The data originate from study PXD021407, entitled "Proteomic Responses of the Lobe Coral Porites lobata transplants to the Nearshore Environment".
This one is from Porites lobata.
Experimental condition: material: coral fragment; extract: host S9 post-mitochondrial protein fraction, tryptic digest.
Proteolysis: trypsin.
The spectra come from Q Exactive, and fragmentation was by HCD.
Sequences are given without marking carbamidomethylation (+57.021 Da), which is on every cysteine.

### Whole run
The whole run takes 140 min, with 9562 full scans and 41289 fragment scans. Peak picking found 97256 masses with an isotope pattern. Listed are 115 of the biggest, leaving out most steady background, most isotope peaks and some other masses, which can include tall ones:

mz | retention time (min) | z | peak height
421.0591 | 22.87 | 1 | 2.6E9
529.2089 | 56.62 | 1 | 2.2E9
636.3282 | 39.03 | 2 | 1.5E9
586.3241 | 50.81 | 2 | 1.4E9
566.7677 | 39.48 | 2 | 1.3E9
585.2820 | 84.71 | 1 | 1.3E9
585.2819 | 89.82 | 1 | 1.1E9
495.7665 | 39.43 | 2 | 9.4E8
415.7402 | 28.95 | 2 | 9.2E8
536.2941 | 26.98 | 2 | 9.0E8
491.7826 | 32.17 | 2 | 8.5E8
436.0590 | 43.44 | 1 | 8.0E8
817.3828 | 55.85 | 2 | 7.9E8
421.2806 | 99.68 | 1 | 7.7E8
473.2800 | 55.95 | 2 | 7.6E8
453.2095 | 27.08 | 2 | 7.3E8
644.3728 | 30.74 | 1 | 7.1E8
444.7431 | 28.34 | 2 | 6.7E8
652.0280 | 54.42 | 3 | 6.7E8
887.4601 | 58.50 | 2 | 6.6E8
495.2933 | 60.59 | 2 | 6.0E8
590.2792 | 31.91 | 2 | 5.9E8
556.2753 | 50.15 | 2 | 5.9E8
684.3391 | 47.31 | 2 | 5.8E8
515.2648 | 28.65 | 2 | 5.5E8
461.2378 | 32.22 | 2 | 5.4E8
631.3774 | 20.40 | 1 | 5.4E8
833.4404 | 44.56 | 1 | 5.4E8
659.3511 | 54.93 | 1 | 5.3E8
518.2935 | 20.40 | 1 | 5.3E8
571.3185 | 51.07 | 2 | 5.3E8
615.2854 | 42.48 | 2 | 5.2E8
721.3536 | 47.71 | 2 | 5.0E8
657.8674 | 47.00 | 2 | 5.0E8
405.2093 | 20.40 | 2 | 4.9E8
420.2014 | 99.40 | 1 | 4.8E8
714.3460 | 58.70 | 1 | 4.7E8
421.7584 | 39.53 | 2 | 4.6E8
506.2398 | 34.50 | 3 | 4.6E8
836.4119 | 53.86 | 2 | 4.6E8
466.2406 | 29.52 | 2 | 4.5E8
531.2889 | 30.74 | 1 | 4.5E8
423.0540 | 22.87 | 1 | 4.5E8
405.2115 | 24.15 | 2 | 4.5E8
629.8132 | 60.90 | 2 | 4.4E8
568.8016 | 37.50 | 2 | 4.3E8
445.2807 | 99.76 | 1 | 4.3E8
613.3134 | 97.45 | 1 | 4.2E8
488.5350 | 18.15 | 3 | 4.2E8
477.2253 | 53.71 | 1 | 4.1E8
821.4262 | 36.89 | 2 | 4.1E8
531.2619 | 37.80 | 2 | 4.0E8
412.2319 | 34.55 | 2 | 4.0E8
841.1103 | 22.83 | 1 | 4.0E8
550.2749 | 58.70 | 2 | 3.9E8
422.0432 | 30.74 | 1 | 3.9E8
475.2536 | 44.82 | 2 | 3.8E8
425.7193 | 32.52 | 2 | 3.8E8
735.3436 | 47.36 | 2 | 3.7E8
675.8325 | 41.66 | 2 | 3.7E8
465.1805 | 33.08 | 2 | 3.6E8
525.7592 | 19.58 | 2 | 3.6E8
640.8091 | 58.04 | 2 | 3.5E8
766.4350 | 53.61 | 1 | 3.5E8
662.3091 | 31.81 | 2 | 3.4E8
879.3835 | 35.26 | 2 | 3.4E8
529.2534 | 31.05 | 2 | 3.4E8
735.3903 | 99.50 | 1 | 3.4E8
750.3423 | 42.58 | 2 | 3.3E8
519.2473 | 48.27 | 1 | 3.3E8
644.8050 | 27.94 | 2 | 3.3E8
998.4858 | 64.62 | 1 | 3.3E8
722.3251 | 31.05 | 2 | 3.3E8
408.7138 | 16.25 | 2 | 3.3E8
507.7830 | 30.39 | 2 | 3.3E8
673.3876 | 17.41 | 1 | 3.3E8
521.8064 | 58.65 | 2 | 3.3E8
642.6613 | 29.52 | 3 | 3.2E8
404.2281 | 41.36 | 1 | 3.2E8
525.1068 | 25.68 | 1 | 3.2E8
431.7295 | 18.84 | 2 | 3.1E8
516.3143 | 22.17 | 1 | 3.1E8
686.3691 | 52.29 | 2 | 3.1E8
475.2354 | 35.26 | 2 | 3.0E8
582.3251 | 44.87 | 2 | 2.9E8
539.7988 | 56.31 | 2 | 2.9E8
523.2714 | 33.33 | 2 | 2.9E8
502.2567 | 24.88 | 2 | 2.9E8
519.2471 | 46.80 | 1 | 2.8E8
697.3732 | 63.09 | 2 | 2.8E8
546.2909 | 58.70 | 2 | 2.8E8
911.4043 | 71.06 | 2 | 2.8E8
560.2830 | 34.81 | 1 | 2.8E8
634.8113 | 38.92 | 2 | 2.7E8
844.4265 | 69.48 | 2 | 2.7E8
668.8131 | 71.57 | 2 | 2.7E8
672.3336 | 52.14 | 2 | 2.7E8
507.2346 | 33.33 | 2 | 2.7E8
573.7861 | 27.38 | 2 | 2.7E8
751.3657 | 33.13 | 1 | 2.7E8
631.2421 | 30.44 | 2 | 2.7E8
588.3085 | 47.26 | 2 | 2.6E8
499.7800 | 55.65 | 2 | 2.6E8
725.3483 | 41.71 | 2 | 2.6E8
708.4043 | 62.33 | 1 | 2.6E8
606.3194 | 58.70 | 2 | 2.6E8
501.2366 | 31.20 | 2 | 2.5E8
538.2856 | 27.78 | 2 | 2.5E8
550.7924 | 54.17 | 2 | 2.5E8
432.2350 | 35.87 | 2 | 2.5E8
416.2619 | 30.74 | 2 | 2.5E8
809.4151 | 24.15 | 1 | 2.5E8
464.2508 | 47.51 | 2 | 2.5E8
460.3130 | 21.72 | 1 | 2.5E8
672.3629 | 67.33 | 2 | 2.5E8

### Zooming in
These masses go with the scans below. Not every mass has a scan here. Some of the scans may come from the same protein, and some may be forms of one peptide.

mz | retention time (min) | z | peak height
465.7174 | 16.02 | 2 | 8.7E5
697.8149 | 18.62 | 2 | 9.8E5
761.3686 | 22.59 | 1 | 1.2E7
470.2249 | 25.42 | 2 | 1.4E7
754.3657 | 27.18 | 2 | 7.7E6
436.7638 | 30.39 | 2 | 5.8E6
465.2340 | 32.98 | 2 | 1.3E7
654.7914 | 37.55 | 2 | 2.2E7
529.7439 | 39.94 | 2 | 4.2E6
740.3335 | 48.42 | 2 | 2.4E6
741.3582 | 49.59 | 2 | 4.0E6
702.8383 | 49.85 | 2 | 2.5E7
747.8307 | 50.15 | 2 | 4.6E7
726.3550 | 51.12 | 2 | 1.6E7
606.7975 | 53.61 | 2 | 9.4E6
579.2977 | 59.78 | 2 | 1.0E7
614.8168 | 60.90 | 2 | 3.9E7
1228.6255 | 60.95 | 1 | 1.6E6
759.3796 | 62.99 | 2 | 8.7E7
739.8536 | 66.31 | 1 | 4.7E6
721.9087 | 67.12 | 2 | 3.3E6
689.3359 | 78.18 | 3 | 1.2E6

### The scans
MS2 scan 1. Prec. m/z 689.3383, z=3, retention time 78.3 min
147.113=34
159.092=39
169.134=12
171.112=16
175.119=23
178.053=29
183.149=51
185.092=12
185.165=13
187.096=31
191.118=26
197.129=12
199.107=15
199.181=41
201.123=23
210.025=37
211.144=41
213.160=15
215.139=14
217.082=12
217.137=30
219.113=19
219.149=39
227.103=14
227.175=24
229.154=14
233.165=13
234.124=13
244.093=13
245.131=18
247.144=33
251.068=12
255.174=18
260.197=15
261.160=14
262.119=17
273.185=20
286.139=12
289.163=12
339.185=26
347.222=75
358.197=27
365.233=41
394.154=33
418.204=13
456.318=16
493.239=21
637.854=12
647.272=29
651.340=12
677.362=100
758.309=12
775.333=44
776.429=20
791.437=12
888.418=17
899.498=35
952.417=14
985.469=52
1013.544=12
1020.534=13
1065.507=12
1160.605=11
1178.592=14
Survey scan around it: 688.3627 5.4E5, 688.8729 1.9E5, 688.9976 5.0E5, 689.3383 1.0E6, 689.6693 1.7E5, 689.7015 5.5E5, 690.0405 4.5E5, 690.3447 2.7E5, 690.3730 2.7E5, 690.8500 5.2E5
Leading candidate: VFLGSFWDQPLQNDENR selected as M+1 [90%]
Fragment matches: 175.119 -> y_1, 289.163 -> y_2, 418.204 -> y_3, 647.272 -> y_5, 775.333 -> y_6, 888.418 -> y_7, 985.469 -> y_8, 493.239 -> y_8(2+), 247.144 -> b_2, 758.309 -> y_6-17, 219.149 -> a_2, 159.092 -> imm. W

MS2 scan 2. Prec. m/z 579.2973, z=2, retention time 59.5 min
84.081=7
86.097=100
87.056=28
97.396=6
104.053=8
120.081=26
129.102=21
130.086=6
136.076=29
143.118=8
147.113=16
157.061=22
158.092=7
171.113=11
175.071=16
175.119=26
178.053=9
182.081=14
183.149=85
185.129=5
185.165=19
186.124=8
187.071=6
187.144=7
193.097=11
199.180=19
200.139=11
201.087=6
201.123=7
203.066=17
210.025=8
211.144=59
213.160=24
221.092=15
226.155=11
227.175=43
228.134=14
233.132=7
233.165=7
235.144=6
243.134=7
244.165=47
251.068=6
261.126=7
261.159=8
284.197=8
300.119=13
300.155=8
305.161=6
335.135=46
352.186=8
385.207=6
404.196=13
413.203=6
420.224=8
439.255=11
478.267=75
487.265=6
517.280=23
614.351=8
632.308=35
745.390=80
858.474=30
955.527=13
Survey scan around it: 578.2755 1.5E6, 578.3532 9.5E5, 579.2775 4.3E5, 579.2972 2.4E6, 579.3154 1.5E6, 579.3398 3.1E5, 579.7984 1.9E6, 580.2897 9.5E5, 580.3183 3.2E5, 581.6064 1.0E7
Leading candidate: SDPLLDLCPK [99%]
Fragment matches: 147.113 -> y_1, 244.165 -> y_2, 404.196 -> y_3, 517.280 -> y_4, 632.308 -> y_5, 745.390 -> y_6, 858.474 -> y_7, 955.527 -> y_8, 478.267 -> y_8(2+), 203.066 -> b_2, 300.119 -> b_3, 413.203 -> b_4, 129.102 -> y_1-18, 130.086 -> y_1-17, 226.155 -> y_2-18, 175.071 -> a_2, 385.207 -> a_4, 439.255 -> DPLL internal, 84.081 -> imm. K-17, 86.097 -> imm. L/I

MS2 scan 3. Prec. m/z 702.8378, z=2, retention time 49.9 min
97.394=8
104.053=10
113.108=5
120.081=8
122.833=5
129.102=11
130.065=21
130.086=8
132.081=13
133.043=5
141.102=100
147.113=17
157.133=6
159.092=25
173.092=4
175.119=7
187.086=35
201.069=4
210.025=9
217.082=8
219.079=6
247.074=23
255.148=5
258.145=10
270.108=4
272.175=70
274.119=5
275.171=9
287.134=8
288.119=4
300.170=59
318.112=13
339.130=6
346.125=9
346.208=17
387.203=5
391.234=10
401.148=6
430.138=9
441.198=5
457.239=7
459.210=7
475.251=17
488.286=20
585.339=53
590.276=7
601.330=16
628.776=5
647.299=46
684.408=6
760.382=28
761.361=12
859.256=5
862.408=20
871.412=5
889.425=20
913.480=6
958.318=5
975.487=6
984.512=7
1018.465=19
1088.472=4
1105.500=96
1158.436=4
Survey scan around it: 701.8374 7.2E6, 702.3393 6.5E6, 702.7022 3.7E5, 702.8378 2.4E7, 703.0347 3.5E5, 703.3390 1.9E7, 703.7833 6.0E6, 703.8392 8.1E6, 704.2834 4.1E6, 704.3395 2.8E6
Leading candidate: LWSEELGDEAQK [99%]
Fragment matches: 147.113 -> y_1, 275.171 -> y_2, 346.208 -> y_3, 475.251 -> y_4, 590.276 -> y_5, 647.299 -> y_6, 760.382 -> y_7, 889.425 -> y_8, 1018.465 -> y_9, 1105.500 -> y_10, 300.170 -> b_2, 387.203 -> b_3, 129.102 -> y_1-18, 130.086 -> y_1-17, 258.145 -> y_2-17, 457.239 -> y_4-18, 871.412 -> y_8-18, 1088.472 -> y_10-17, 272.175 -> a_2, 217.082 -> SE internal, 274.119 -> WS internal, 346.125 -> SEE internal, 459.210 -> SEEL internal, 159.092 -> imm. W

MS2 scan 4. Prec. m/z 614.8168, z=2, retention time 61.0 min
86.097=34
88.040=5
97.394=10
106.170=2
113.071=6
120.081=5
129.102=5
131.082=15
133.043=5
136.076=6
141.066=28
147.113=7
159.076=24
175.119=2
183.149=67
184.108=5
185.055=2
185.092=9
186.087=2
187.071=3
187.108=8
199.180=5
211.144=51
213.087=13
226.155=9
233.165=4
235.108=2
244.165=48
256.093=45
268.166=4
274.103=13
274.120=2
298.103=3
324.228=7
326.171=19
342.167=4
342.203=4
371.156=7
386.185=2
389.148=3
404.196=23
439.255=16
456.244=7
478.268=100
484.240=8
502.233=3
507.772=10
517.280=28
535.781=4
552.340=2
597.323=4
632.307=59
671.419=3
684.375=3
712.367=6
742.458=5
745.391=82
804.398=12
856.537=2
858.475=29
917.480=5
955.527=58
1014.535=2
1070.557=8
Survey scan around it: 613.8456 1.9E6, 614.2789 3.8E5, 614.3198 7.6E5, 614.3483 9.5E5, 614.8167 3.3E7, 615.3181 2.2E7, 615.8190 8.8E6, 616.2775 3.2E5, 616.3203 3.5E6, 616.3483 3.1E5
Compared with scan 2, the neutral mass is about 71.04 Da heavier. Recurring here: that scan's y_2, y_3, y_4, y_5, y_6, y_7, y_8 and y_8(2+). Shifted by that mass: scan 2's b_2 to 274.103 (b_3 here), b_3 to 371.156 (b_4 here), b_4 to 484.240 (b_5 here).
Leading candidate: ASDPLLDLCPK [99%]
Fragment matches: 147.113 -> y_1, 244.165 -> y_2, 404.196 -> y_3, 517.280 -> y_4, 632.307 -> y_5, 745.391 -> y_6, 858.475 -> y_7, 955.527 -> y_8, 478.268 -> y_8(2+), 1070.557 -> y_9, 535.781 -> y_9(2+), 159.076 -> b_2, 274.103 -> b_3, 371.156 -> b_4, 484.240 -> b_5, 597.323 -> b_6, 129.102 -> y_1-18, 226.155 -> y_2-18, 386.185 -> y_3-18, 141.066 -> b_2-18, 256.093 -> b_3-18, 131.082 -> a_2, 456.244 -> a_5, 183.149 -> PL-28 internal, 185.092 -> DP-28 internal, 211.144 -> PL internal, 213.087 -> DP internal, 274.120 -> LC internal, 324.228 -> PLL internal, 326.171 -> DPL internal, 342.203 -> LLD internal, 389.148 -> DLC internal, 439.255 -> DPLL internal, 502.233 -> LDLC internal, 552.340 -> PLLDL internal, 712.367 -> PLLDLC internal, 86.097 -> imm. L/I, 88.040 -> imm. D, 133.043 -> imm. C(cam)

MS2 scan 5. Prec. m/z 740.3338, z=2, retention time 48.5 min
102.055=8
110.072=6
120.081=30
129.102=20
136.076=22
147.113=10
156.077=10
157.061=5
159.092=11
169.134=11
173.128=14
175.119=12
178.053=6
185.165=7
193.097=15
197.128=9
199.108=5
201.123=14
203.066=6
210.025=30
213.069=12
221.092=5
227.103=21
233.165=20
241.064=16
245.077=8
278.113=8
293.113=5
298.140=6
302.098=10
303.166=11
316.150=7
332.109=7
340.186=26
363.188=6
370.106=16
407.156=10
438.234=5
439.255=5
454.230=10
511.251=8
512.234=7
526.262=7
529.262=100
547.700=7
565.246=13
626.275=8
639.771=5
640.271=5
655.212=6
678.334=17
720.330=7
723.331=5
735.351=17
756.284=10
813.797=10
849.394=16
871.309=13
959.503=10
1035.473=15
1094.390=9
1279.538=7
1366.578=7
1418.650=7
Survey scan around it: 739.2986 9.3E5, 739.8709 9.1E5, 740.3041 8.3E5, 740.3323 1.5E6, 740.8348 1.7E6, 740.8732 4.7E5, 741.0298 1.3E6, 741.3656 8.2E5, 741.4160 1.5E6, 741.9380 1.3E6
Leading candidate: ISDEWNGLSDSEK [99%]
Fragment matches: 147.113 -> y_1, 363.188 -> y_3, 565.246 -> y_5, 678.334 -> y_6, 735.351 -> y_7, 849.394 -> y_8, 1035.473 -> y_9, 1279.538 -> y_11, 640.271 -> y_11(2+), 1366.578 -> y_12, 201.123 -> b_2, 316.150 -> b_3, 129.102 -> y_1-18, 298.140 -> b_3-18, 173.128 -> a_2, 332.109 -> SDE internal, 102.055 -> imm. E, 159.092 -> imm. W

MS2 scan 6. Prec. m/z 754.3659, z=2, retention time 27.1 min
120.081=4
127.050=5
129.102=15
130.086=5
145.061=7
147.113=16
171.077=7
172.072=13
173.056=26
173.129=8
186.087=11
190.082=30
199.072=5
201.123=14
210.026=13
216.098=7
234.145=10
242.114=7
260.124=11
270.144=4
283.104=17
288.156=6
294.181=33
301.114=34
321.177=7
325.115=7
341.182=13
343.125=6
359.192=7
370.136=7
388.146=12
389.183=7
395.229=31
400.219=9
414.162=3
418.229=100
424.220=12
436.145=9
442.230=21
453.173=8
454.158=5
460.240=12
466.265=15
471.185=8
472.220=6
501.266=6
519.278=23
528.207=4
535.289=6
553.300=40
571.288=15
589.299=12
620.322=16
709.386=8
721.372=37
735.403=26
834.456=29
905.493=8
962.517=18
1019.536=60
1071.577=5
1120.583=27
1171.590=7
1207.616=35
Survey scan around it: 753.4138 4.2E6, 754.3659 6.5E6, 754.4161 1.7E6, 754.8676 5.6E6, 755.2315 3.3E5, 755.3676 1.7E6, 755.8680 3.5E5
Leading candidate: DGQSTGGALTTTPSSK [99%]
Fragment matches: 147.113 -> y_1, 234.145 -> y_2, 321.177 -> y_3, 418.229 -> y_4, 519.278 -> y_5, 620.322 -> y_6, 721.372 -> y_7, 834.456 -> y_8, 905.493 -> y_9, 962.517 -> y_10, 1019.536 -> y_11, 1120.583 -> y_12, 1207.616 -> y_13, 173.056 -> b_2, 301.114 -> b_3, 388.146 -> b_4, 129.102 -> y_1-18, 130.086 -> y_1-17, 400.219 -> y_4-18, 501.266 -> y_5-18, 283.104 -> b_3-18, 370.136 -> b_4-18, 471.185 -> b_5-18, 528.207 -> b_6-18, 145.061 -> a_2, 186.087 -> GQ internal, 216.098 -> QS internal

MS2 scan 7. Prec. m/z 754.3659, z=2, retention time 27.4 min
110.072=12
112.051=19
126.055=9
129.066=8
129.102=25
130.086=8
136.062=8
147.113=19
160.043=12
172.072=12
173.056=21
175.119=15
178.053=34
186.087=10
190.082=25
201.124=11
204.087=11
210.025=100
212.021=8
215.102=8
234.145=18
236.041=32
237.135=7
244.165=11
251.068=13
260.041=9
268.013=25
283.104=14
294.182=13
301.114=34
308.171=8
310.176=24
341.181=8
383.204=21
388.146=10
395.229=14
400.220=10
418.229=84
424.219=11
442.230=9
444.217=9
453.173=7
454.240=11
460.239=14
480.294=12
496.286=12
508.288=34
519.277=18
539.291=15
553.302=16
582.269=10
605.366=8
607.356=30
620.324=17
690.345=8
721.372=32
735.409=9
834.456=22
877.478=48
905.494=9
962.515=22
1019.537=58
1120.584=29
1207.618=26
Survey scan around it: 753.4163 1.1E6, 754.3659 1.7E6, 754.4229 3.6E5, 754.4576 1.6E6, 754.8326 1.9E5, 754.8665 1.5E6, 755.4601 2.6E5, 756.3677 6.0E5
The same precursor as scan 6 and at about the same time. Recurring here: that scan's y_6, y_7, y_8, y_9, y_10, y_11, y_12 and y_13.
Leading candidate: DGQSTGGALTTTPSSK [99%]
Fragment matches: 147.113 -> y_1, 234.145 -> y_2, 418.229 -> y_4, 519.277 -> y_5, 620.324 -> y_6, 721.372 -> y_7, 834.456 -> y_8, 905.494 -> y_9, 962.515 -> y_10, 1019.537 -> y_11, 1120.584 -> y_12, 1207.618 -> y_13, 173.056 -> b_2, 301.114 -> b_3, 388.146 -> b_4, 129.102 -> y_1-18, 130.086 -> y_1-17, 400.220 -> y_4-18, 283.104 -> b_3-18, 186.087 -> GGA internal

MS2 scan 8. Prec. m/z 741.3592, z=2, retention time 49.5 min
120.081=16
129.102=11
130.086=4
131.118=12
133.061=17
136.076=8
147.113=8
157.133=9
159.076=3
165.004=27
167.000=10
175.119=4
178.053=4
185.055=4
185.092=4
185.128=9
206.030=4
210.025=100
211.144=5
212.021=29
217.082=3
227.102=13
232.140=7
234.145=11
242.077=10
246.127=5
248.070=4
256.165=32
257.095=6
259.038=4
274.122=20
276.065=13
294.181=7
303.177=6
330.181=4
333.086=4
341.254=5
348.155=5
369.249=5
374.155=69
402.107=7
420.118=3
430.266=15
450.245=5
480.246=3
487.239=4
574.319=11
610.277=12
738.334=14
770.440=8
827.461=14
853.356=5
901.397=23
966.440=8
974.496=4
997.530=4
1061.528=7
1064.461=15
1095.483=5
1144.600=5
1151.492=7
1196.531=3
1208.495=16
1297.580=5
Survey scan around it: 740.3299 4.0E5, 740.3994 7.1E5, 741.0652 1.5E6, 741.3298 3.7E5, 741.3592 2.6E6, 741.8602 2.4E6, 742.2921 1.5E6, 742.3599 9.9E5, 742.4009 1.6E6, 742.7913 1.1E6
Leading candidate: IATTELEDEGEFK [90%]
Fragment matches: 147.113 -> y_1, 294.181 -> y_2, 480.246 -> y_4, 853.356 -> y_7, 966.440 -> y_8, 1095.483 -> y_9, 1196.531 -> y_10, 1297.580 -> y_11, 185.128 -> b_2, 129.102 -> y_1-18, 130.086 -> y_1-17, 157.133 -> a_2, 120.081 -> imm. F
Likely also present: DCGSYYQCFAGR/2 at m/z 742.29, with 175.119 -> y_1, 232.140 -> y_2, 276.065 -> b_2, 303.177 -> y_3, 333.086 -> b_3, 420.118 -> b_4, 450.245 -> y_4, 610.277 -> y_5, 738.334 -> y_6, 901.397 -> y_7, 1064.461 -> y_8, 1151.492 -> y_9

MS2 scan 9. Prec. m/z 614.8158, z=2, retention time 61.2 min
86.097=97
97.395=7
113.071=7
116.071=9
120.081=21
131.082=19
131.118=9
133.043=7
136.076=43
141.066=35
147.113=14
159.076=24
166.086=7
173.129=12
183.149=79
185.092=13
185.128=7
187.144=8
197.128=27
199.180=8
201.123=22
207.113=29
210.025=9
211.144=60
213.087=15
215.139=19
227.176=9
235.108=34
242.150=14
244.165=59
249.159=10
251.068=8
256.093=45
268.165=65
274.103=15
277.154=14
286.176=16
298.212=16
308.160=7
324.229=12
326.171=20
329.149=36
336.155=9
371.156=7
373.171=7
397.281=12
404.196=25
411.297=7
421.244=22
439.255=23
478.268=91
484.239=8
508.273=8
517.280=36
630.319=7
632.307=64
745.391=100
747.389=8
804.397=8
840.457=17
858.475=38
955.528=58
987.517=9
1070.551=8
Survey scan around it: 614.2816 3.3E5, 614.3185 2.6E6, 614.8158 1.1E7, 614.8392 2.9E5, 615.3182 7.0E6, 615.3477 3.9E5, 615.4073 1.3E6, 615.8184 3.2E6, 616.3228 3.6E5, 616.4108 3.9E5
Same precursor as scan 4 and at about the same time. Shared peaks include that scan's y_3, y_4, y_5, y_6, y_7, y_8, y_8(2+) and y_9.
Leading candidate: ASDPLLDLCPK [99%]
Fragment matches: 147.113 -> y_1, 244.165 -> y_2, 404.196 -> y_3, 517.280 -> y_4, 632.307 -> y_5, 745.391 -> y_6, 858.475 -> y_7, 955.528 -> y_8, 478.268 -> y_8(2+), 1070.551 -> y_9, 159.076 -> b_2, 274.103 -> b_3, 371.156 -> b_4, 484.239 -> b_5, 840.457 -> y_7-18, 141.066 -> b_2-18, 256.093 -> b_3-18, 131.082 -> a_2, 183.149 -> PL-28 internal, 185.092 -> DP-28 internal, 199.180 -> LL-28 internal, 211.144 -> PL internal, 213.087 -> DP internal, 227.176 -> LL internal, 324.229 -> PLL internal, 326.171 -> DPL internal, 439.255 -> DPLL internal, 86.097 -> imm. L/I, 133.043 -> imm. C(cam)

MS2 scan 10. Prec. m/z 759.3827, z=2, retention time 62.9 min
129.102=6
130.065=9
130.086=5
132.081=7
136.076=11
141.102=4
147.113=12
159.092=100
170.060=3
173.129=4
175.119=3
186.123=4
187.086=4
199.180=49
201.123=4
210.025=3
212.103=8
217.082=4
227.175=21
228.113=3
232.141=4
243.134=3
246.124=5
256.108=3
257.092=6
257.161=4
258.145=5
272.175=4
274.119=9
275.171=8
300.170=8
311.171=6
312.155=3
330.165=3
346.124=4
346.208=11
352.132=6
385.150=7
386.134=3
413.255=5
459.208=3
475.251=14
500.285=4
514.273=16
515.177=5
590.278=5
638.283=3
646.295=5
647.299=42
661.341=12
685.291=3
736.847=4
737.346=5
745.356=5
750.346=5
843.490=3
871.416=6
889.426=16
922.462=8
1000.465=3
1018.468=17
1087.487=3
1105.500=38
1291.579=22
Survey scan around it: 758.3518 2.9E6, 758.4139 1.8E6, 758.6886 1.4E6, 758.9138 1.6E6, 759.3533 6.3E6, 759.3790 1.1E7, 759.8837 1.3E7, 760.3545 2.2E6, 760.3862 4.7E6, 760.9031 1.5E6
Compared with scan 3, the neutral mass is about 113.09 Da heavier. Recurring here: scan 3's y_2, y_3, y_4, y_5, y_6, y_8, y_9 and y_10. Moved by the same mass: scan 3's b_2 to 413.255 (b_3 here), b_3 to 500.285 (b_4 here).
Leading candidate: LLWSEELGDEAQK [90%]
Fragment matches: 147.113 -> y_1, 275.171 -> y_2, 346.208 -> y_3, 475.251 -> y_4, 590.278 -> y_5, 647.299 -> y_6, 889.426 -> y_8, 1018.468 -> y_9, 1105.500 -> y_10, 1291.579 -> y_11, 646.295 -> y_11(2+), 227.175 -> b_2, 413.255 -> b_3, 500.285 -> b_4, 129.102 -> y_1-18, 130.086 -> y_1-17, 257.161 -> y_2-18, 258.145 -> y_2-17, 871.416 -> y_8-18, 1000.465 -> y_9-18, 1087.487 -> y_10-18, 199.180 -> a_2, 217.082 -> SE internal, 243.134 -> EL internal, 246.124 -> WS-28 internal, 256.108 -> WS-18 internal, 272.175 -> LW-28 internal, 274.119 -> WS internal, 300.170 -> LW internal, 346.124 -> SEE internal, 459.208 -> SEEL internal, 159.092 -> imm. W

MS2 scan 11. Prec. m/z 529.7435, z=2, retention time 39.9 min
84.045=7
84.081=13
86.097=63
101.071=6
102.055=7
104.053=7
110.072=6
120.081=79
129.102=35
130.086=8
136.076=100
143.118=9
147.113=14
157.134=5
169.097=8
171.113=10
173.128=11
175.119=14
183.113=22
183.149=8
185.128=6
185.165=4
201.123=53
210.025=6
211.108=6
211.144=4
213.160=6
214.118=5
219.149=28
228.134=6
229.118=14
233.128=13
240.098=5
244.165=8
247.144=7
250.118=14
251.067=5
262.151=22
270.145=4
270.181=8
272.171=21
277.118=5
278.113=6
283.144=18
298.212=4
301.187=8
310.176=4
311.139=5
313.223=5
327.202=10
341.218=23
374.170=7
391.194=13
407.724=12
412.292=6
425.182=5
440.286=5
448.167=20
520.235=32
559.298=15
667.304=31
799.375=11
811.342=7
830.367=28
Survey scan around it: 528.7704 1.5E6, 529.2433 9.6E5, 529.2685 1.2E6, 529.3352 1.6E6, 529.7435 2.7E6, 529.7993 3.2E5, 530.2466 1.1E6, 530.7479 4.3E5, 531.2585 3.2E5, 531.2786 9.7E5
Leading candidate: EVYFEESR [95%]
Fragment matches: 175.119 -> y_1, 262.151 -> y_2, 391.194 -> y_3, 520.235 -> y_4, 667.304 -> y_5, 830.367 -> y_6, 229.118 -> b_2, 211.108 -> b_2-18, 374.170 -> b_3-18, 102.055 -> a_1, 201.123 -> a_2, 277.118 -> FE internal, 283.144 -> YF-28 internal, 311.139 -> YF internal, 84.045 -> imm. E-18, 120.081 -> imm. F, 136.076 -> imm. Y

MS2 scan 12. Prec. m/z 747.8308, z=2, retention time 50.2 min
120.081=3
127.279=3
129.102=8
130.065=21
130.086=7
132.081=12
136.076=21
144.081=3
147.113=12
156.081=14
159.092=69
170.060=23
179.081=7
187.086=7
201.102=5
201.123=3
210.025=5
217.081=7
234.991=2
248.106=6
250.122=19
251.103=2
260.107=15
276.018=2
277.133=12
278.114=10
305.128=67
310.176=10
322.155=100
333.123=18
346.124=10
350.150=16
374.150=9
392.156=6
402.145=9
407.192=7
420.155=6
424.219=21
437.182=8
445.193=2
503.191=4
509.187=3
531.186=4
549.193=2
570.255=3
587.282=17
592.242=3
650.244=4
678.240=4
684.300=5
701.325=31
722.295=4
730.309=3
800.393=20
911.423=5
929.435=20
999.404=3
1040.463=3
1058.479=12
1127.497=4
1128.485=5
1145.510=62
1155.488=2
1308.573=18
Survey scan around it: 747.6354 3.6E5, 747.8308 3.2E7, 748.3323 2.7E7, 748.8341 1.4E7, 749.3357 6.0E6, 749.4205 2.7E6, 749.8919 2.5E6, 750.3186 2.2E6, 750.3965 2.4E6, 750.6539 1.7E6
Leading candidate: WYSEEVNYNYK [99%]
Fragment matches: 147.113 -> y_1, 310.176 -> y_2, 424.219 -> y_3, 587.282 -> y_4, 701.325 -> y_5, 800.393 -> y_6, 929.435 -> y_7, 1058.479 -> y_8, 1145.510 -> y_9, 1308.573 -> y_10, 350.150 -> b_2, 437.182 -> b_3, 129.102 -> y_1-18, 130.086 -> y_1-17, 407.192 -> y_3-17, 570.255 -> y_4-17, 684.300 -> y_5-17, 911.423 -> y_7-18, 1040.463 -> y_8-18, 1127.497 -> y_9-18, 1128.485 -> y_9-17, 322.155 -> a_2, 217.081 -> SE internal, 251.103 -> YS internal, 278.114 -> NY internal, 346.124 -> SEE internal, 392.156 -> NYN internal, 445.193 -> SEEV internal, 509.187 -> YSEE internal, 136.076 -> imm. Y, 159.092 -> imm. W

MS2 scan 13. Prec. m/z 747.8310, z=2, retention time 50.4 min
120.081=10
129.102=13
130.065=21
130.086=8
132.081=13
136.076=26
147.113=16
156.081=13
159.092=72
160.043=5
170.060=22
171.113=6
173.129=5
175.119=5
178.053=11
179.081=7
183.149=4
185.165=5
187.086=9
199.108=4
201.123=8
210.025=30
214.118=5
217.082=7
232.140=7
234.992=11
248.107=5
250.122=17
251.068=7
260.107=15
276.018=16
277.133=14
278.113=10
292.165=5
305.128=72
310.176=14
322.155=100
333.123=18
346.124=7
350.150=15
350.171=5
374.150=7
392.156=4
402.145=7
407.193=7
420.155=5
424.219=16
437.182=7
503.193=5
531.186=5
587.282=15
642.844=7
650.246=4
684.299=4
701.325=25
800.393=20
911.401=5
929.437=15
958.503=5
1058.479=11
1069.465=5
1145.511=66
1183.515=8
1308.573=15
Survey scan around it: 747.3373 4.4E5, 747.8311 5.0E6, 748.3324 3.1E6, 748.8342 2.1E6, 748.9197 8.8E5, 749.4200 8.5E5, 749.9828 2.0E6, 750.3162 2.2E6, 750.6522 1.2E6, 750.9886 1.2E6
Same precursor as scan 12 and at about the same time. The peaks in common include that scan's y_3, y_4, y_5, y_6, y_7, y_8, y_9 and y_10.
Leading candidate: WYSEEVNYNYK [99%]
Fragment matches: 147.113 -> y_1, 310.176 -> y_2, 424.219 -> y_3, 587.282 -> y_4, 701.325 -> y_5, 800.393 -> y_6, 929.437 -> y_7, 1058.479 -> y_8, 1145.511 -> y_9, 1308.573 -> y_10, 350.150 -> b_2, 437.182 -> b_3, 129.102 -> y_1-18, 130.086 -> y_1-17, 292.165 -> y_2-18, 407.193 -> y_3-17, 684.299 -> y_5-17, 322.155 -> a_2, 214.118 -> VN internal, 217.082 -> SE internal, 278.113 -> NY internal, 346.124 -> SEE internal, 392.156 -> NYN internal, 136.076 -> imm. Y, 159.092 -> imm. W

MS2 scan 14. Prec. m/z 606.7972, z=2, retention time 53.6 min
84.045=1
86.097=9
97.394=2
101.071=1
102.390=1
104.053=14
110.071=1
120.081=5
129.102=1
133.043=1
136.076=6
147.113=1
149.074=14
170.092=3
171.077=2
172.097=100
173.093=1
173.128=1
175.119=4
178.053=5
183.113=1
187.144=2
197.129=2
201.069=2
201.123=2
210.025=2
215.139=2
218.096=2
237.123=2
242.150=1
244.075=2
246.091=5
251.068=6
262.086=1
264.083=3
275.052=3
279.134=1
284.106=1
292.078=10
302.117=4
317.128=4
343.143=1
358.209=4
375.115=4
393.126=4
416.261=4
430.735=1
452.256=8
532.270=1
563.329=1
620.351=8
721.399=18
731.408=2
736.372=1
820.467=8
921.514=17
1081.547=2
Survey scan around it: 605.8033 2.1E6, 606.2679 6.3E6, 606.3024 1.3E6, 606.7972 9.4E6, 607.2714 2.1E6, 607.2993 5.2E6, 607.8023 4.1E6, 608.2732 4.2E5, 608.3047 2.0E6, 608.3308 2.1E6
Leading candidate: MCTVTGFGAIR [99%]
Fragment matches: 175.119 -> y_1, 416.261 -> y_4, 563.329 -> y_5, 620.351 -> y_6, 721.399 -> y_7, 820.467 -> y_8, 921.514 -> y_9, 1081.547 -> y_10, 292.078 -> b_2, 393.126 -> b_3, 452.256 -> y_9-18(2+), 532.270 -> y_10-18(2+), 375.115 -> b_3-18, 264.083 -> a_2, 242.150 -> GAI internal, 86.097 -> imm. L/I, 104.053 -> imm. M, 120.081 -> imm. F, 133.043 -> imm. C(cam)

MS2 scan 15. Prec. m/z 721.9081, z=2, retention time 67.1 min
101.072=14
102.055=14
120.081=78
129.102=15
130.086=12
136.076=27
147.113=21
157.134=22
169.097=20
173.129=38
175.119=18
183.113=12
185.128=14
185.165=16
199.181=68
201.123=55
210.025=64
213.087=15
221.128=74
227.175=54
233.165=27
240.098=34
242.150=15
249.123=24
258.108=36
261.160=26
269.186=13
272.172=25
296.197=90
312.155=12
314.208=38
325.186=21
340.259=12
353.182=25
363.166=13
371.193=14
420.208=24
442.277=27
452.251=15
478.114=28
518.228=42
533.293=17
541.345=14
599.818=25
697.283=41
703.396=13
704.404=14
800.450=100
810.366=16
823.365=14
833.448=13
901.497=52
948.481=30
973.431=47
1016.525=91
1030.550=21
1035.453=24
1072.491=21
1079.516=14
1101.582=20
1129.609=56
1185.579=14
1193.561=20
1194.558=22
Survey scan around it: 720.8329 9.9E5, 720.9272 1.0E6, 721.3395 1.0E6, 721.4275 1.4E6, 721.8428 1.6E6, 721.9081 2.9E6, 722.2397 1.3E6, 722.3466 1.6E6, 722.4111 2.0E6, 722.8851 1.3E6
Leading candidate: ISIIDTPGILSGEK [99%]
Fragment matches: 147.113 -> y_1, 420.208 -> y_4, 533.293 -> y_5, 703.396 -> y_7, 800.450 -> y_8, 901.497 -> y_9, 1016.525 -> y_10, 1129.609 -> y_11, 201.123 -> b_2, 314.208 -> b_3, 129.102 -> y_1-18, 130.086 -> y_1-17, 183.113 -> b_2-18, 296.197 -> b_3-18, 173.129 -> a_2, 102.055 -> imm. E

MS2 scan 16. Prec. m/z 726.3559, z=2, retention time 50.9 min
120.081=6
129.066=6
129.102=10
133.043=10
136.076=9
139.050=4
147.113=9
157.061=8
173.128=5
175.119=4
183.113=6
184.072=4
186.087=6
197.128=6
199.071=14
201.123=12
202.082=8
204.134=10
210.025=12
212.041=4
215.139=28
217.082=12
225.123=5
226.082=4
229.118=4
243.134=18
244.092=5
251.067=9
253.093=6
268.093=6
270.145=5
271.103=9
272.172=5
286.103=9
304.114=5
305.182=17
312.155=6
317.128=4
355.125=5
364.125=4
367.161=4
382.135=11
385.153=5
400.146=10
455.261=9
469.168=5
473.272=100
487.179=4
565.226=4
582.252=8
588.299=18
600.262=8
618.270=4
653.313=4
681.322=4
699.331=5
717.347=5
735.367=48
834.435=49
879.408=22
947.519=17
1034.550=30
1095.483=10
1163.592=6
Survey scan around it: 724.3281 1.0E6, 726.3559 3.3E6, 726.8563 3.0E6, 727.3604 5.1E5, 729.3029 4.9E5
Leading candidate: EIISEPEFETEK selected as M+1 [60%]
Fragment matches: 147.113 -> y_1, 653.313 -> y_5, 879.408 -> y_7, 1095.483 -> y_9, 243.134 -> b_2, 129.102 -> y_1-18, 225.123 -> b_2-18, 215.139 -> a_2, 120.081 -> imm. F

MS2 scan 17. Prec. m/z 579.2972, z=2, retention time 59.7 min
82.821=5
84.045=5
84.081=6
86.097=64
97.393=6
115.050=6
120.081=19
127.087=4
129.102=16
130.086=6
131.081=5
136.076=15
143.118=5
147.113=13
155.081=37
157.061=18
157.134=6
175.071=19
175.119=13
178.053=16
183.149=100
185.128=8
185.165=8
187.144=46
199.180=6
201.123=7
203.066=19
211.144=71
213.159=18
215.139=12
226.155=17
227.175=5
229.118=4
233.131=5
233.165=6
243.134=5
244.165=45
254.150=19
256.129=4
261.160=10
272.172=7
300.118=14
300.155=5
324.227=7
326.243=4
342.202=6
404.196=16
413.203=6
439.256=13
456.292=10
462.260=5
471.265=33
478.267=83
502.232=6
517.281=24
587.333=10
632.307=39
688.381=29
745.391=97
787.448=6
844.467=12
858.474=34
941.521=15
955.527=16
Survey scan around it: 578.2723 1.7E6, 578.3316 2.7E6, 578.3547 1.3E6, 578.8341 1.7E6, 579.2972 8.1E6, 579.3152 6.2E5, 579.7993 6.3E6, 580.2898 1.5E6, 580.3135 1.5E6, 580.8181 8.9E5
The same precursor as scan 2 and at about the same time. Recurring here: that scan's y_2, y_3, y_4, y_5, y_6, y_7, y_8 and y_8(2+).
Leading candidate: SDPLLDLCPK [99%]
Fragment matches: 147.113 -> y_1, 244.165 -> y_2, 404.196 -> y_3, 517.281 -> y_4, 632.307 -> y_5, 745.391 -> y_6, 858.474 -> y_7, 955.527 -> y_8, 478.267 -> y_8(2+), 203.066 -> b_2, 300.118 -> b_3, 413.203 -> b_4, 129.102 -> y_1-18, 130.086 -> y_1-17, 226.155 -> y_2-18, 175.071 -> a_2, 183.149 -> PL-28 internal, 199.180 -> LL-28 internal, 201.123 -> LD-28 internal, 211.144 -> PL internal, 227.175 -> LL internal, 229.118 -> LD internal, 324.227 -> PLL internal, 342.202 -> LLD internal, 439.256 -> DPLL internal, 502.232 -> LDLC internal, 84.081 -> imm. K-17, 86.097 -> imm. L/I

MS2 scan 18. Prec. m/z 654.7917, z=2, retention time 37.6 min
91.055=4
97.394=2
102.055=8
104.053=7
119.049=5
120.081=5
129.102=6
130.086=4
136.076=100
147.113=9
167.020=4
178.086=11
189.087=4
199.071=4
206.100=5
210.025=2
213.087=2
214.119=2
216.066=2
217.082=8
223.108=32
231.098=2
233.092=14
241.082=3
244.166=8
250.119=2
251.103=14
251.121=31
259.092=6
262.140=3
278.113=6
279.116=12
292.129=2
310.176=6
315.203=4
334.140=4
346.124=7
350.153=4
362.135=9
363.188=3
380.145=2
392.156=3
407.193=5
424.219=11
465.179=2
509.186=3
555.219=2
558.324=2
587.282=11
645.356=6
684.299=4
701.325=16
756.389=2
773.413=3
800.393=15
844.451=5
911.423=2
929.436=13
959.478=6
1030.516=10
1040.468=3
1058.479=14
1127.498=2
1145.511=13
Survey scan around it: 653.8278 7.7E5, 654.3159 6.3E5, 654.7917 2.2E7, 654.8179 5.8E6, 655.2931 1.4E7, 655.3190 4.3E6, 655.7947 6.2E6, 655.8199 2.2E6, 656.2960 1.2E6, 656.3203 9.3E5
Against scan 12, the neutral mass is about 186.08 Da lighter. Recurring here: that scan's y_2, y_3, y_4, y_5, y_6, y_7, y_8 and y_9. Shifted by that mass: scan 12's b_3 to 251.103 (b_2 here).
Leading candidate: YSEEVNYNYK [99%]
Fragment matches: 147.113 -> y_1, 310.176 -> y_2, 424.219 -> y_3, 587.282 -> y_4, 701.325 -> y_5, 800.393 -> y_6, 929.436 -> y_7, 1058.479 -> y_8, 1145.511 -> y_9, 251.103 -> b_2, 380.145 -> b_3, 509.186 -> b_4, 129.102 -> y_1-18, 130.086 -> y_1-17, 407.193 -> y_3-17, 684.299 -> y_5-17, 911.423 -> y_7-18, 1040.468 -> y_8-18, 1127.498 -> y_9-18, 233.092 -> b_2-18, 362.135 -> b_3-18, 223.108 -> a_2, 189.087 -> SE-28 internal, 199.071 -> SE-18 internal, 214.119 -> VN internal, 217.082 -> SE internal, 231.098 -> EE-28 internal, 241.082 -> EE-18 internal, 250.119 -> NY-28 internal, 259.092 -> EE internal, 278.113 -> NY internal, 346.124 -> SEE internal, 392.156 -> NYN internal, 555.219 -> NYNY internal, 102.055 -> imm. E, 136.076 -> imm. Y

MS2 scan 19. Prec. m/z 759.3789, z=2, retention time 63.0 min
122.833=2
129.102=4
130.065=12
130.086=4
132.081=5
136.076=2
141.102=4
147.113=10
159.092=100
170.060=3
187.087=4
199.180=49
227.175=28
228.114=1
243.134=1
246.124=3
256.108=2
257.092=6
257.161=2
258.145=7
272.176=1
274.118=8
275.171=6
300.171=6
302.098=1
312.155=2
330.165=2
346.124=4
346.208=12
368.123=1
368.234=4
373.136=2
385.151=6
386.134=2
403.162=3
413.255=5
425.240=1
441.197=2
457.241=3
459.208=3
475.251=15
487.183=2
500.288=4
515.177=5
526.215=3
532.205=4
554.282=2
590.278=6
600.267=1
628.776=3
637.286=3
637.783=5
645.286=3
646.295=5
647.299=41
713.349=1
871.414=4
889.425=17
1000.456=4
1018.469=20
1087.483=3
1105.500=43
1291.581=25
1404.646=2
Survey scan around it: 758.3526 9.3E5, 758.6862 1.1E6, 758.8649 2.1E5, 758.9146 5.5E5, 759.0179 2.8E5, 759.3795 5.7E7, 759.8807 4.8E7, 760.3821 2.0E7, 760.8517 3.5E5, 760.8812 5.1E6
The same precursor as scan 10 and at about the same time. Shared peaks include scan 10's y_4, y_5, y_6, y_8, y_9, y_10, y_11 and y_11(2+).
Leading candidate: LLWSEELGDEAQK [99%]
Fragment matches: 147.113 -> y_1, 275.171 -> y_2, 346.208 -> y_3, 475.251 -> y_4, 590.278 -> y_5, 647.299 -> y_6, 889.425 -> y_8, 1018.469 -> y_9, 1105.500 -> y_10, 1291.581 -> y_11, 646.295 -> y_11(2+), 227.175 -> b_2, 413.255 -> b_3, 500.288 -> b_4, 129.102 -> y_1-18, 130.086 -> y_1-17, 257.161 -> y_2-18, 258.145 -> y_2-17, 457.241 -> y_4-18, 871.414 -> y_8-18, 1000.456 -> y_9-18, 1087.483 -> y_10-18, 637.286 -> y_11-18(2+), 637.783 -> y_11-17(2+), 199.180 -> a_2, 243.134 -> EL internal, 246.124 -> WS-28 internal, 256.108 -> WS-18 internal, 272.176 -> LW-28 internal, 274.118 -> WS internal, 300.171 -> LW internal, 302.098 -> GDE internal, 346.124 -> SEE internal, 373.136 -> GDEA internal, 385.151 -> WSE-18 internal, 403.162 -> WSE internal, 459.208 -> SEEL internal, 532.205 -> WSEE internal, 159.092 -> imm. W

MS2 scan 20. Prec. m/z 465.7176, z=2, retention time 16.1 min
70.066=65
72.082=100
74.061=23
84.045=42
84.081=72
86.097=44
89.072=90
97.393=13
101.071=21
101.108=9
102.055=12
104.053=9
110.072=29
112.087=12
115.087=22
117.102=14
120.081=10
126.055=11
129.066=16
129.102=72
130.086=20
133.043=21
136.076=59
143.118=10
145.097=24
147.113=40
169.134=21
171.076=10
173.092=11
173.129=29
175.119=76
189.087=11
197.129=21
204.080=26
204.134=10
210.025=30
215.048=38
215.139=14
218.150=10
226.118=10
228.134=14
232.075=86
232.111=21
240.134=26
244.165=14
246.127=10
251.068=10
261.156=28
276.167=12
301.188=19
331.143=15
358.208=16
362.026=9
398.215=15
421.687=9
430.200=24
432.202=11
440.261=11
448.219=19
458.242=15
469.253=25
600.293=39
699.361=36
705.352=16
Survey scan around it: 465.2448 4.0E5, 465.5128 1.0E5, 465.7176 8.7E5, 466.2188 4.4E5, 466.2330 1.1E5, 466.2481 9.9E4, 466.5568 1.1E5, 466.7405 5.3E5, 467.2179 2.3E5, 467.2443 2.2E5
Leading candidate: ACVMAHNK [99%]
Fragment matches: 147.113 -> y_1, 261.156 -> y_2, 398.215 -> y_3, 469.253 -> y_4, 600.293 -> y_5, 699.361 -> y_6, 430.200 -> y_7(2+), 232.075 -> b_2, 331.143 -> b_3, 129.102 -> y_1-18, 130.086 -> y_1-17, 421.687 -> y_7-17(2+), 204.080 -> a_2, 72.082 -> imm. V, 84.081 -> imm. K-17, 101.108 -> imm. K, 104.053 -> imm. M, 110.072 -> imm. H, 133.043 -> imm. C(cam)

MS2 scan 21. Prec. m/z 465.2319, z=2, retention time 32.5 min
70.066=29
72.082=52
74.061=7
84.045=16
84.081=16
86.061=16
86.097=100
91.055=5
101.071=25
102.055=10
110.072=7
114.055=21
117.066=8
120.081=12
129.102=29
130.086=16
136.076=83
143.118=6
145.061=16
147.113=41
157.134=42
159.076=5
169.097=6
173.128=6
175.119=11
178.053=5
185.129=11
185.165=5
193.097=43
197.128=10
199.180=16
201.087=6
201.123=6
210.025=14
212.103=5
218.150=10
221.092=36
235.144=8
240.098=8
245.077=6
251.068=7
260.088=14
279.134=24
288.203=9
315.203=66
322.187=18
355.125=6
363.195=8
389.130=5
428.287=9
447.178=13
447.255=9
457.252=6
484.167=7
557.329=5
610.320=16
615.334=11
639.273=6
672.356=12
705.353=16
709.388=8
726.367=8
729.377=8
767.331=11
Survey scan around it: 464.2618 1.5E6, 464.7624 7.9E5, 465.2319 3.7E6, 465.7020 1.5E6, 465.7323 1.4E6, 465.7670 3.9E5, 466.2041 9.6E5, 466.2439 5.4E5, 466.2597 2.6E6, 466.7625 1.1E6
Leading candidate: [+42.0106]-ASGDEIPAK [99%]
Fragment matches: 147.113 -> y_1, 218.150 -> y_2, 315.203 -> y_3, 428.287 -> y_4, 557.329 -> y_5, 672.356 -> y_6, 729.377 -> y_7, 114.055 -> b_1, 201.087 -> b_2, 129.102 -> y_1-18, 130.086 -> y_1-17, 201.123 -> y_2-17, 240.098 -> b_3-18, 355.125 -> b_4-18, 484.167 -> b_5-18, 86.061 -> a_1, 260.088 -> SGD internal, 389.130 -> SGDE internal, 70.066 -> imm. P, 84.045 -> imm. E-18, 84.081 -> imm. K-17, 86.097 -> imm. L/I, 102.055 -> imm. E

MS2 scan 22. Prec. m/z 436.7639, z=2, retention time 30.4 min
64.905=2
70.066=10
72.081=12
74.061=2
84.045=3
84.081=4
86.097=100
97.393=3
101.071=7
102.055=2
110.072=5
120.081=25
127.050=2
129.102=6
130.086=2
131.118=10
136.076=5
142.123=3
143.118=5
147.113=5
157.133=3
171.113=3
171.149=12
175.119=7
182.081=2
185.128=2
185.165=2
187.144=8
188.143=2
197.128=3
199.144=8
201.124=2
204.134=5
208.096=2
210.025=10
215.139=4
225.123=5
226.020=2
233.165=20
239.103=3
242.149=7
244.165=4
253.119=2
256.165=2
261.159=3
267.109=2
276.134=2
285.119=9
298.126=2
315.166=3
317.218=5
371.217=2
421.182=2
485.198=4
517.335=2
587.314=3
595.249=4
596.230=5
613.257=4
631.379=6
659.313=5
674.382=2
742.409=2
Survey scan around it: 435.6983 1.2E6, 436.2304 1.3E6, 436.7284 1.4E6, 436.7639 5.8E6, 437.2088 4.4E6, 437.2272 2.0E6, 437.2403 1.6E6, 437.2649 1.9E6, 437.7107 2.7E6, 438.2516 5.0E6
Leading candidate: LQNTVLGK [70%]
Fragment matches: 147.113 -> y_1, 204.134 -> y_2, 317.218 -> y_3, 517.335 -> y_5, 631.379 -> y_6, 242.149 -> b_2, 129.102 -> y_1-18, 130.086 -> y_1-17, 742.409 -> y_7-17, 371.217 -> y_7-18(2+), 225.123 -> b_2-17, 315.166 -> NTV internal, 72.081 -> imm. V, 74.061 -> imm. T, 84.045 -> imm. Q-17, 84.081 -> imm. K-17, 86.097 -> imm. L/I, 101.071 -> imm. Q

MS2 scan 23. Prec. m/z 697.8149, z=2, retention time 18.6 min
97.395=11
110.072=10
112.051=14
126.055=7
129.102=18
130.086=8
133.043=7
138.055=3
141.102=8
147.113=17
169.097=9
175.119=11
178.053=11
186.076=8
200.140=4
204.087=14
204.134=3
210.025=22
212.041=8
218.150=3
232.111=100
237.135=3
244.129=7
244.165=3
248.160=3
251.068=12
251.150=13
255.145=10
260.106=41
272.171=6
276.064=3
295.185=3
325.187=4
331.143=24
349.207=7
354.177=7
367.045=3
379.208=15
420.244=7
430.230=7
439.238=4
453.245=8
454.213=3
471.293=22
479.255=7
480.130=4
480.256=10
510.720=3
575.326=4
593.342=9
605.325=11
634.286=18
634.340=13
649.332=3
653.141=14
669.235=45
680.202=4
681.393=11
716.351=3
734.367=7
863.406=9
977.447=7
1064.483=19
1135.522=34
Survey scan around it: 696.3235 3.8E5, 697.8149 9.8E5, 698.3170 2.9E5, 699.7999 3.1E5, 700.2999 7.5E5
Leading candidate: CVASNEEGQATTK [99%]
Fragment matches: 147.113 -> y_1, 248.160 -> y_2, 349.207 -> y_3, 420.244 -> y_4, 605.325 -> y_6, 734.367 -> y_7, 863.406 -> y_8, 977.447 -> y_9, 1064.483 -> y_10, 1135.522 -> y_11, 260.106 -> b_2, 331.143 -> b_3, 129.102 -> y_1-18, 130.086 -> y_1-17, 716.351 -> y_7-18, 133.043 -> a_1, 232.111 -> a_2

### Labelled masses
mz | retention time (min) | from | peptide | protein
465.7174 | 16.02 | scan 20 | ACVMAHNK | Peptidase S1 domain-containing protein (A0ABN8RFY5)
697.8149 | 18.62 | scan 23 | CVASNEEGQATTK | Muscle M-line assembly protein unc-89 (A0ABN8R5U4)
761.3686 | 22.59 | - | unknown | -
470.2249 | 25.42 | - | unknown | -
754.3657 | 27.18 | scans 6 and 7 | DGQSTGGALTTTPSSK | Eukaryotic translation initiation factor 4E (A0ABN8QMK1)
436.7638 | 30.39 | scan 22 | LQNTVLGK (uncertain) | Achaete scute target 1 (A0ABN8P4H7), if the peptide is right
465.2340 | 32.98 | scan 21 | [+42.0106]-ASGDEIPAK | Eukaryotic translation initiation factor 4E (A0ABN8QMK1)
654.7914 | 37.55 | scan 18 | YSEEVNYNYK | Peptidase S1 domain-containing protein (A0ABN8RFY5)
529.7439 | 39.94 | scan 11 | EVYFEESR | HMG box domain-containing protein (A0ABN8NJK5)
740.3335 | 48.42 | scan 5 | ISDEWNGLSDSEK | HMG box domain-containing protein (A0ABN8NJK5)
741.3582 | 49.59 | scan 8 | IATTELEDEGEFK | Muscle M-line assembly protein unc-89 (A0ABN8R5U4)
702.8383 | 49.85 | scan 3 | LWSEELGDEAQK | Peptidase S1 domain-containing protein (A0ABN8RFY5)
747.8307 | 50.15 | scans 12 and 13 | WYSEEVNYNYK | Peptidase S1 domain-containing protein (A0ABN8RFY5)
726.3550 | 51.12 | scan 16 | EIISEPEFETEK selected as M+1 (uncertain) | Muscle M-line assembly protein unc-89 (A0ABN8R5U4), if the peptide is right
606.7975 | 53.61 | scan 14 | MCTVTGFGAIR | Peptidase S1 domain-containing protein (A0ABN8RFY5)
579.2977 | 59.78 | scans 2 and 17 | SDPLLDLCPK | Peptidase S1 domain-containing protein (A0ABN8RFY5)
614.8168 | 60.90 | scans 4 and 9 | ASDPLLDLCPK | Peptidase S1 domain-containing protein (A0ABN8RFY5)
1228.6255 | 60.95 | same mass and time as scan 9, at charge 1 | ASDPLLDLCPK | Peptidase S1 domain-containing protein (A0ABN8RFY5)
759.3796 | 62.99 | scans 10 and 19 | LLWSEELGDEAQK | Peptidase S1 domain-containing protein (A0ABN8RFY5)
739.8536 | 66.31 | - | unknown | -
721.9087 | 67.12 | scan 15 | ISIIDTPGILSGEK | Achaete scute target 1 (A0ABN8P4H7)
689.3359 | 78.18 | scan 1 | VFLGSFWDQPLQNDENR selected as M+1 | Achaete scute target 1 (A0ABN8P4H7)

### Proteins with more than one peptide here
- Scans 1 and 15: 2 peptides of Achaete scute target 1 (PLOB_00033696, A0ABN8P4H7). These scans cover residues 148-161 and 251-267 of its 542 residues. Scan 22 may belong here too.
- Scans 2, 3, 4, 9, 10, 12, 13, 14, 17, 18, 19 and 20: 8 peptides of Peptidase S1 domain-containing protein (PLOB_00020214, A0ABN8RFY5). These scans cover residues 836-846, 969-976, 986-998, 1038-1048 and 1053-1063 of its 1410 residues.
- Scans 5 and 11: 2 peptides of HMG box domain-containing protein (PLOB_00020646, A0ABN8NJK5). These scans cover residues 146-158 and 258-265 of its 286 residues.
- Scans 6, 7 and 21: 2 peptides of Eukaryotic translation initiation factor 4E (PLOB_00008630, A0ABN8QMK1). These scans cover residues 2-10 and 25-40 of its 221 residues.
- Scans 8 and 23: 2 peptides of Muscle M-line assembly protein unc-89 (PLOB_00014037, A0ABN8R5U4). These scans cover residues 906-918 and 1317-1329 of its 7320 residues. Scan 16 may belong here too.